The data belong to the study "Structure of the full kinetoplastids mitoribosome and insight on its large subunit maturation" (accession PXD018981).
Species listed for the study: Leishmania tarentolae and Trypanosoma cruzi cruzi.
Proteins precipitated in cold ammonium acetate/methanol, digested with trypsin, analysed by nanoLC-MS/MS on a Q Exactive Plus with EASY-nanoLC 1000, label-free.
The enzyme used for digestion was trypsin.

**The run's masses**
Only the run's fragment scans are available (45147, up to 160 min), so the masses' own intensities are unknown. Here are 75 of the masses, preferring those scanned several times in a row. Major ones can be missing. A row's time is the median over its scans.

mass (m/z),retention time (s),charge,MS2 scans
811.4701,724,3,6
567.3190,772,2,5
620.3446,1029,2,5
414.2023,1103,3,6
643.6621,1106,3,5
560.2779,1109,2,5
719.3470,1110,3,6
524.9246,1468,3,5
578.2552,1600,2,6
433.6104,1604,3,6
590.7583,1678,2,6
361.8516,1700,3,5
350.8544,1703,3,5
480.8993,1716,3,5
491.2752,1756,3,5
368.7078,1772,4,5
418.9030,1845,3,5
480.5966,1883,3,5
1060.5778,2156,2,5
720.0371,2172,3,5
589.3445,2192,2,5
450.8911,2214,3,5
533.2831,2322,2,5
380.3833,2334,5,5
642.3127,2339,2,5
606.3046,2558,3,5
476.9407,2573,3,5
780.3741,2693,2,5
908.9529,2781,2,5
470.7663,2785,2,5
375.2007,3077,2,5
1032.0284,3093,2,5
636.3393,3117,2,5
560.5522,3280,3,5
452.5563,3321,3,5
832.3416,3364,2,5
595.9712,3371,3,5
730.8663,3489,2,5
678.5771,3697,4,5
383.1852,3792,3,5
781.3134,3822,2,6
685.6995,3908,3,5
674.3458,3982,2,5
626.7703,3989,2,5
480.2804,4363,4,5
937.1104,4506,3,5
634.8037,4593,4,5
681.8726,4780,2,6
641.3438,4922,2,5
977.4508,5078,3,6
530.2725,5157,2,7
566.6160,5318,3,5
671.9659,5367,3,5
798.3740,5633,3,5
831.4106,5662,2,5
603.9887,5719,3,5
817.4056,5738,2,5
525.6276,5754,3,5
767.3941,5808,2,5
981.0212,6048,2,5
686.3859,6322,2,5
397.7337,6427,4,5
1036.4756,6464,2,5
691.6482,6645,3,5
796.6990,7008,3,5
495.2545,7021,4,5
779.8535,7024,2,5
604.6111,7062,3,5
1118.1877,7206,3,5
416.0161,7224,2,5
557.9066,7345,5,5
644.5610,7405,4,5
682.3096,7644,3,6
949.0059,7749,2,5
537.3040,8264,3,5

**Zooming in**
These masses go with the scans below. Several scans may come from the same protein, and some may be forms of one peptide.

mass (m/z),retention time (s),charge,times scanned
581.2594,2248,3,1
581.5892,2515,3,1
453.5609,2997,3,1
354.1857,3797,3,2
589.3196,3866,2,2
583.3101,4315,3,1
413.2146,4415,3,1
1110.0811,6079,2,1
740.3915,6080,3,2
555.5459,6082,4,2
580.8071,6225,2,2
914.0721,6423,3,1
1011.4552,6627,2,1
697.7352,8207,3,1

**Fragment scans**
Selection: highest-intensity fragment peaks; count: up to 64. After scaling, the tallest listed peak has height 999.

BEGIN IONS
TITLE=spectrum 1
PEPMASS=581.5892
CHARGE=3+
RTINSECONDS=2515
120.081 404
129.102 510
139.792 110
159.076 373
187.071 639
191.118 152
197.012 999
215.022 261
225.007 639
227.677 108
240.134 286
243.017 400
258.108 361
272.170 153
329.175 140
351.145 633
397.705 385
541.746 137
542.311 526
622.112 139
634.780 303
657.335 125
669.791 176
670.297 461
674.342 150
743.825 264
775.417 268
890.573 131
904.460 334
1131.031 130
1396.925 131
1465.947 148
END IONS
Peak annotations: 272.170 y2, 542.311 y4, 657.335 y5, 329.175 y5^2, 397.705 y6^2, 669.791 y12^2, 187.071 b2, 258.108 b3, 159.076 a2, 120.081 Imm-F
Leading candidate: DAAFAADGDDHN(deam)NRPR [medium, 80%] or DAAFAADGDDHNN(deam)RPR [very low, 5%]
The site of the modification is ambiguous.

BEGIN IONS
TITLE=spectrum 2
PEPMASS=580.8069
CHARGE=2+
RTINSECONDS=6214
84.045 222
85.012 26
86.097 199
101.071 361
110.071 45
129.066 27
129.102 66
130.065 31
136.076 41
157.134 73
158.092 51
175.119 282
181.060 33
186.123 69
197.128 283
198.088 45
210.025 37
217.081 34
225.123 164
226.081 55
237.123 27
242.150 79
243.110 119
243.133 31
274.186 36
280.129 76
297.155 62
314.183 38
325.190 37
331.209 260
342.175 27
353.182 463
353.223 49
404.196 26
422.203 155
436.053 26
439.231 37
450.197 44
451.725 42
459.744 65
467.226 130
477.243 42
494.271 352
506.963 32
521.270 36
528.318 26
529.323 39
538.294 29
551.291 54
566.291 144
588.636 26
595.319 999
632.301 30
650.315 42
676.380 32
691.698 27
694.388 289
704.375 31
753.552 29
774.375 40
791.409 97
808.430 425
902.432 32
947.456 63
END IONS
Peak annotations: 175.119 y1, 274.186 y2, 331.209 y3, 494.271 y4, 595.319 y5, 694.388 y6, 808.430 y7, 225.123 b2, 353.182 b3, 467.226 b4, 566.291 b5, 158.092 y1-NH3, 314.183 y3-NH3, 477.243 y4-NH3, 676.380 y6-H2O, 791.409 y7-NH3, 459.744 y8-H2O^2, 450.197 b4-NH3, 650.315 b6-NH3, 84.045 a1, 197.128 a2, 325.190 a3, 439.231 a4, 538.294 a5, 242.150 int LQ, 243.110 int QN, 342.175 int QNV, 86.097 Imm-L/I, 101.071 Imm-Q, 136.076 Imm-Y
Leading candidate: (pyro)-QLQNVTYGVR [high, 99%]

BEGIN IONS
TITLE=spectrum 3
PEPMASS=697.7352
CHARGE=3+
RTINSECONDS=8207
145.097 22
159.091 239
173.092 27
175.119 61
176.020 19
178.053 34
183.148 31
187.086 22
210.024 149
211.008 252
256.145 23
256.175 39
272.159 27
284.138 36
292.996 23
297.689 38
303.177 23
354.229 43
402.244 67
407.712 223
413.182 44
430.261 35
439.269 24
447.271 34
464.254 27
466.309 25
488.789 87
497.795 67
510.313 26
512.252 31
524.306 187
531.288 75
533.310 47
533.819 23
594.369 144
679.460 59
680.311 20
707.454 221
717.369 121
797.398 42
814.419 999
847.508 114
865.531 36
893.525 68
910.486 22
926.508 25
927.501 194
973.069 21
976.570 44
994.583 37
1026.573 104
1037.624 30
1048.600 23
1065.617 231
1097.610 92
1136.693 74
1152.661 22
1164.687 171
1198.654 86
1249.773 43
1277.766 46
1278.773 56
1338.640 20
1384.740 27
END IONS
Peak annotations: 175.119 y1, 303.177 y2, 402.244 y3, 531.288 y4, 717.369 y5, 814.419 y6, 407.712 y6^2, 927.501 y7, 464.254 y7^2, 1026.573 y8, 1097.610 y9, 1198.654 y10, 1384.740 y11, 256.175 b2, 466.309 b4, 594.369 b5, 297.689 b5^2, 707.454 b6, 354.229 b6^2, 893.525 b7, 447.271 b7^2, 994.583 b8, 497.795 b8^2, 1065.617 b9, 533.310 b9^2, 1164.687 b10, 1277.766 b11, 797.398 y6-NH3, 910.486 y7-NH3, 976.570 b8-H2O, 488.789 b8-H2O^2, 1048.600 b9-NH3, 524.306 b9-H2O^2, 679.460 a6, 1037.624 a9, 1136.693 a10, 1249.773 a11, 145.097 int TA-CO, 173.092 int TA, 256.145 int PW-CO, 272.159 int TAV, 284.138 int PW, 413.182 int PWE, 512.252 int PWEV, 159.091 Imm-W, 1278.773 b11 13C
Leading candidate: RVPLQLWTAVLPWEVQR [high, 99%]

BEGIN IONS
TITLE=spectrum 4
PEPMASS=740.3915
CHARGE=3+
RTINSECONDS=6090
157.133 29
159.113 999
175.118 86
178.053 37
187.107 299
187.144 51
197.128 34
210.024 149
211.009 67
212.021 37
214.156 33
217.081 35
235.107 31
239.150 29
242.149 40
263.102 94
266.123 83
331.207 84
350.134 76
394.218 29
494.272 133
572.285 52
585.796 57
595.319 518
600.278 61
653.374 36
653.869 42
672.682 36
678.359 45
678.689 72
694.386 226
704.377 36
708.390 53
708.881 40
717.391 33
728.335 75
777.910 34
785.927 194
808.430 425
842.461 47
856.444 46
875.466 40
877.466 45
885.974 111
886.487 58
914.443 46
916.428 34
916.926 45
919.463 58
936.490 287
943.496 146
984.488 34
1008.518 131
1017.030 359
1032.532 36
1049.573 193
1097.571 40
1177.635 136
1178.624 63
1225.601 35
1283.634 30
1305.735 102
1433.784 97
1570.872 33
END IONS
Against scan 2, the neutral mass is about 1058.55 Da heavier. The peaks in common include scan 2's y1, y3, y4, y5, y6 and y7.
Peak annotations: 175.118 y1, 331.207 y3, 494.272 y4, 595.319 y5, 694.386 y6, 808.430 y7, 936.490 y8, 1049.573 y9, 1177.635 y10, 1305.735 y11, 653.374 y11^2, 1433.784 y12, 717.391 y12^2, 785.927 y13^2, 842.461 y14^2, 885.974 y15^2, 943.496 y16^2, 1017.030 y17^2, 678.359 y17^3, 187.107 b2, 914.443 b8, 585.796 b10^2, 919.463 y8-NH3, 708.390 y12-H2O^2, 708.881 y12-NH3^2, 877.466 y15-NH3^2, 1008.518 y17-NH3^2, 159.113 a2, 214.156 int QL-CO, 235.107 int FD-CO, 242.149 int QL, 263.102 int FD, 266.123 int HQ, 350.134 int FDS, 394.218 int HQK, 678.689 y17^3 13C
Leading candidate: SVFDSLHQKQLQNVTYGVR [high, 99%]

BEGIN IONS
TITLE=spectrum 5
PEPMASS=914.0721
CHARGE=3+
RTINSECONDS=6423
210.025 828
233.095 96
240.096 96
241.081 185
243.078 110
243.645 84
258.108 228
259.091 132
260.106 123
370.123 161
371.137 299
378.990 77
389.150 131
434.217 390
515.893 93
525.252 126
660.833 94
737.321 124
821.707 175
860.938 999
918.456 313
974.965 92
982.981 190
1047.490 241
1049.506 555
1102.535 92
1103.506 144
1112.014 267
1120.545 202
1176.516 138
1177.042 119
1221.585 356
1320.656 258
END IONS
Peak annotations: 434.217 y4, 737.321 y7, 1049.506 y10, 525.252 y10^2, 1120.545 y11, 1221.585 y12, 1320.656 y13, 660.833 y13^2, 860.938 y17^2, 918.456 y18^2, 982.981 y19^2, 1047.490 y20^2, 1112.014 y21^2, 1176.516 y22^2, 389.150 b3, 1102.535 y11-H2O, 1103.506 y11-NH3, 243.078 b2-H2O, 371.137 b3-H2O, 233.095 a2, 240.096 int QE-H2O, 241.081 int EE-H2O, 258.108 int QE, 259.091 int EE, 260.106 int MQ
Leading candidate: EMQEEEEDPFGVVTAPSKSTN(deam)GAMR [fairly high, 95%]

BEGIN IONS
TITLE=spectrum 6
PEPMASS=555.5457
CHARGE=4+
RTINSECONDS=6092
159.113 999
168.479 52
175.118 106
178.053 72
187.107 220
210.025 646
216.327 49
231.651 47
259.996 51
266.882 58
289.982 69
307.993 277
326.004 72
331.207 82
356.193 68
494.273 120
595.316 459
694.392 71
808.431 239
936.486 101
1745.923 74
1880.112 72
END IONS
The same neutral mass as scan 4, in a different charge state and at about the same time. The peaks in common include that scan's b2, y1, y3, y4, y5, y6, y7 and y8.
Peak annotations: 175.118 y1, 331.207 y3, 494.273 y4, 595.316 y5, 694.392 y6, 808.431 y7, 936.486 y8, 187.107 b2, 159.113 a2, 356.193 int LQN
Leading candidate: SVFDSLHQKQLQNVTYGVR [fairly high, 90%]

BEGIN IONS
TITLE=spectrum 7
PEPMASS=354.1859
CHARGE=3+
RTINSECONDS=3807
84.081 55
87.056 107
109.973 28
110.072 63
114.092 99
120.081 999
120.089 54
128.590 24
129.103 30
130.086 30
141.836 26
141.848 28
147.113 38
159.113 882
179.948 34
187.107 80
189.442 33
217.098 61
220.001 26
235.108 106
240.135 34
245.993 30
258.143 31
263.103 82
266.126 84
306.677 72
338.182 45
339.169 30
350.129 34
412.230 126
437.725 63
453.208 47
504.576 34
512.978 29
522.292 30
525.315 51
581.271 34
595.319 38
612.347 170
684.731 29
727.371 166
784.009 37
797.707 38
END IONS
Against scan 4, the neutral mass is about 1158.62 Da lighter. Shared peaks include scan 4's b2. Shifted by that mass, divided by the ion's charge: scan 4's y11 to 147.113 (y1 here), y17^2 to 437.725 (y7^2 here).
Peak annotations: 147.113 y1, 412.230 y3, 525.315 y4, 612.347 y5, 306.677 y5^2, 727.371 y6, 437.725 y7^2, 187.107 b2, 129.103 y1-H2O, 130.086 y1-NH3, 258.143 y2-NH3, 595.319 y5-NH3, 159.113 a2, 235.108 int FD-CO, 263.103 int FD, 266.126 int HQ, 338.182 int SLH, 453.208 int DSLH, 84.081 Imm-K-NH3, 110.072 Imm-H, 120.081 Imm-F
Leading candidate: SVFDSLHQK [high, 99%]

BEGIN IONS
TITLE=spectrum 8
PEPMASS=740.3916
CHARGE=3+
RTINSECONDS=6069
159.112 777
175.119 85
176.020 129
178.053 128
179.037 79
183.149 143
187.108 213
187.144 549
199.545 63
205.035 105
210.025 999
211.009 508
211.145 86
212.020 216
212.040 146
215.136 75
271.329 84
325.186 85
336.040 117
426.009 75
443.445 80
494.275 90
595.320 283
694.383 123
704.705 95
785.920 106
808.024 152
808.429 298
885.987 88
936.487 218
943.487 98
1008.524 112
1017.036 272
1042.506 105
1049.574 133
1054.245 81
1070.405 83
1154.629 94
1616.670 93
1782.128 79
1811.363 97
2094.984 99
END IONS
Same precursor as scan 4 and at about the same time. The peaks in common include that scan's y6, y7, y8, y9, y13^2, y15^2, y16^2 and y17^2.
Peak annotations: 175.119 y1, 494.275 y4, 595.320 y5, 694.383 y6, 808.429 y7, 936.487 y8, 1049.574 y9, 785.920 y13^2, 885.987 y15^2, 943.487 y16^2, 1017.036 y17^2, 187.108 b2, 1008.524 y17-NH3^2, 159.112 a2
Leading candidate: SVFDSLHQKQLQNVTYGVR [high, 99%]

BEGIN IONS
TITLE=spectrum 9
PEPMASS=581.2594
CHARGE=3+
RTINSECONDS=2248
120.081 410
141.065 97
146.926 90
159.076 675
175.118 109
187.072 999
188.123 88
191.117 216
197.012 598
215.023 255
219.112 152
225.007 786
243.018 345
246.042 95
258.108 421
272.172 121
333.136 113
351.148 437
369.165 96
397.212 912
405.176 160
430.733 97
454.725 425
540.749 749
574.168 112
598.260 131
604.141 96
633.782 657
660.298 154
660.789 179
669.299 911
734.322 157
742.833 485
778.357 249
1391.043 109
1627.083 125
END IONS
Peak annotations: 175.118 y1, 272.172 y2, 397.212 y6^2, 454.725 y7^2, 540.749 y9^2, 598.260 y10^2, 633.782 y11^2, 669.299 y12^2, 742.833 y13^2, 778.357 y14^2, 187.072 b2, 258.108 b3, 405.176 b4, 660.298 y12-H2O^2, 660.789 y12-NH3^2, 734.322 y13-NH3^2, 159.076 a2, 191.117 int AF-CO, 219.112 int AF, 120.081 Imm-F
Leading candidate: DAAFAADGDDHNNRPR [high, 99%]

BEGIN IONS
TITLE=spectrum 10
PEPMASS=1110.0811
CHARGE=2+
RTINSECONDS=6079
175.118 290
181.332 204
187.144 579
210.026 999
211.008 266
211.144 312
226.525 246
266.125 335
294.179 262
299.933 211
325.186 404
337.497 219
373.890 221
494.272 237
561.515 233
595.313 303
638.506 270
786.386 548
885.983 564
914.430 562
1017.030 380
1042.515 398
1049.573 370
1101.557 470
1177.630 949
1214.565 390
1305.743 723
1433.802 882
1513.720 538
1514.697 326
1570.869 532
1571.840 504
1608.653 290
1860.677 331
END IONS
Same neutral mass as scan 4, at another charge and at about the same time. Shared peaks include scan 4's y4, y5, y9, y10, y11, y12, y15^2 and y17^2.
Peak annotations: 175.118 y1, 494.272 y4, 595.313 y5, 1049.573 y9, 1177.630 y10, 1305.743 y11, 1433.802 y12, 1570.869 y13, 885.983 y15^2, 1017.030 y17^2, 786.386 b7, 914.430 b8, 1042.515 b9, 1101.557 parent-NH3^2, 266.125 int HQ
Leading candidate: SVFDSLHQKQLQNVTYGVR [high, 99%]

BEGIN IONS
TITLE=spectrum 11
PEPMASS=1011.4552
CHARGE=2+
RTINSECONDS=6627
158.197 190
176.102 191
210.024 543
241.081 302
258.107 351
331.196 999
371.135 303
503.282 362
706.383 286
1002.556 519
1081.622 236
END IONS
Peak annotations: 331.196 y3, 503.282 y5, 1002.556 y10, 371.135 b3-H2O, 258.107 int QE
Leading candidate: EMQEEEEDPFGVVTAPSK [low, 60%]

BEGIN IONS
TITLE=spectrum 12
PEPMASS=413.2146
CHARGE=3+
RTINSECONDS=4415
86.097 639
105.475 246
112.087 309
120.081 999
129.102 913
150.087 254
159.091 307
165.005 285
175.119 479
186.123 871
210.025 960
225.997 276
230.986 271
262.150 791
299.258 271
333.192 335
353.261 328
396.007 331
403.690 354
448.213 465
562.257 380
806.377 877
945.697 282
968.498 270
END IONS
Peak annotations: 175.119 y1, 262.150 y2, 333.192 y3, 448.213 y4, 112.087 Imm-R-NH3
Leading candidate: KNREVYDASR [fairly high, 90%]

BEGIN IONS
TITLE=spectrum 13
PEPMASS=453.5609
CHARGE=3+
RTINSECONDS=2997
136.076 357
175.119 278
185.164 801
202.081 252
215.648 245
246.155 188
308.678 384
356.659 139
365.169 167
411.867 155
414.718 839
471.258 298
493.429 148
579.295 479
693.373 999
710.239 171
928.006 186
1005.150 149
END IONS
Peak annotations: 175.119 y1, 215.648 y3^2, 308.678 y5^2, 414.718 y7^2, 471.258 y8^2, 579.295 y10^2, 202.081 b2
Leading candidate: SNSEIPDADVRR [high, 99%]

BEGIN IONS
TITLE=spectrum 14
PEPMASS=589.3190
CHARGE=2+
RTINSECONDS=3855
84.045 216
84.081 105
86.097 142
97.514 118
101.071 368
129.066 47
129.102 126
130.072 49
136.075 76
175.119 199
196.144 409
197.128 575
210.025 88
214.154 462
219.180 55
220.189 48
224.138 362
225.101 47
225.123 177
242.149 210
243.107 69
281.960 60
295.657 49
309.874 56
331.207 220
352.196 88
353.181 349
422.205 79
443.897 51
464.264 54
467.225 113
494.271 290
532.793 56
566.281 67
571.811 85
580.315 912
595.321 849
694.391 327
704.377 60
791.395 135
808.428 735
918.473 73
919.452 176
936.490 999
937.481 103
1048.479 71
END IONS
Against scan 2, the neutral mass is about 17.02 Da heavier. Recurring here: that scan's y1, y3, y4, y5, y6 and y7. Moved by the same mass: scan 2's b2 to 242.149.
Peak annotations: 175.119 y1, 331.207 y3, 494.271 y4, 595.321 y5, 694.391 y6, 808.428 y7, 936.490 y8, 242.149 b2, 791.395 y7-NH3, 918.473 y8-H2O, 919.452 y8-NH3, 224.138 b2-H2O, 225.123 b2-NH3, 352.196 b3-H2O, 353.181 b3-NH3, 467.225 b4-NH3, 101.071 a1, 214.154 a2, 580.315 parent-H2O^2, 243.107 int QN, 84.045 Imm-Q-NH3, 86.097 Imm-L/I, 136.075 Imm-Y
Leading candidate: QLQNVTYGVR [high, 99%]

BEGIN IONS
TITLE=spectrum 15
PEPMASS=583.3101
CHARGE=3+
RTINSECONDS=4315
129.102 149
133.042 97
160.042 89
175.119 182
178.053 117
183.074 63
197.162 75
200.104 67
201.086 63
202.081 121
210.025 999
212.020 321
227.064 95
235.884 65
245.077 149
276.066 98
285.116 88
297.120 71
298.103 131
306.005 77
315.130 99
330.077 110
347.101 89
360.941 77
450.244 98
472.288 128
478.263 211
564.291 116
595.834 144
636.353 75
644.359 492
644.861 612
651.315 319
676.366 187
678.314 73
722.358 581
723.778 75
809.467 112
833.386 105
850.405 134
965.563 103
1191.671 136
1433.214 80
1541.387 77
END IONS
Peak annotations: 175.119 y1, 472.288 y4, 809.467 y7, 965.563 y9, 595.834 y11^2, 644.359 y12^2, 202.081 b2, 285.116 b3-H2O, 722.358 b15-NH3^2, 644.861 y12^2 13C
Leading candidate: NSTASPPQGVSLHPSLR [fairly high, 90%]

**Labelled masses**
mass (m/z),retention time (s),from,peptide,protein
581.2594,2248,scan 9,DAAFAADGDDHNNRPR,Uncharacterized protein (A0A7J6YGG4)
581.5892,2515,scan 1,DAAFAADGDDHN(deam)NRPR (site uncertain),Uncharacterized protein (A0A7J6YGG4)
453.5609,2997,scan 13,SNSEIPDADVRR,Uncharacterized protein (A0A7J6YGG4)
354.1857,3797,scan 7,SVFDSLHQK,Uncharacterized protein (A0A2V2WNS3)
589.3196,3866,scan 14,QLQNVTYGVR,Uncharacterized protein (A0A2V2WNS3)
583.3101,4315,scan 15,NSTASPPQGVSLHPSLR,Uncharacterized protein (A0A7J6YGG4)
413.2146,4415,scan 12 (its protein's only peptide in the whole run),KNREVYDASR,Uncharacterized protein (Q4DEQ1) (rests on one peptide)
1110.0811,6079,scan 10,SVFDSLHQKQLQNVTYGVR,Uncharacterized protein (A0A2V2WNS3)
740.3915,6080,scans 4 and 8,SVFDSLHQKQLQNVTYGVR,Uncharacterized protein (A0A2V2WNS3)
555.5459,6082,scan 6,SVFDSLHQKQLQNVTYGVR,Uncharacterized protein (A0A2V2WNS3)
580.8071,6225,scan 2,(pyro)-QLQNVTYGVR,Uncharacterized protein (A0A2V2WNS3)
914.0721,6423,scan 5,EMQEEEEDPFGVVTAPSKSTN(deam)GAMR,Uncharacterized protein (A0A7J6YGG4)
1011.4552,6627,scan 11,EMQEEEEDPFGVVTAPSK (uncertain),"Uncharacterized protein (A0A7J6YGG4), if the peptide is right"
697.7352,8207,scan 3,RVPLQLWTAVLPWEVQR,Uncharacterized protein (A0A7J6YGG4)

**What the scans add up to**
- Scans 1, 3, 5, 9, 13 and 15: 5 peptides of Uncharacterized protein (ECC02_001558, A0A7J6YGG4, Trypanosoma cruzi). These scans cover residues 58-74, 84-100, 135-159, 299-314 and 579-590 of its 623 residues. Scan 11 may belong here too.
- Scans 2, 4, 6, 7, 8, 10 and 14: 3 peptides of Uncharacterized protein (C3747_80g50, A0A2V2WNS3, Trypanosoma cruzi). These scans cover residues 521-539 of its 539 residues.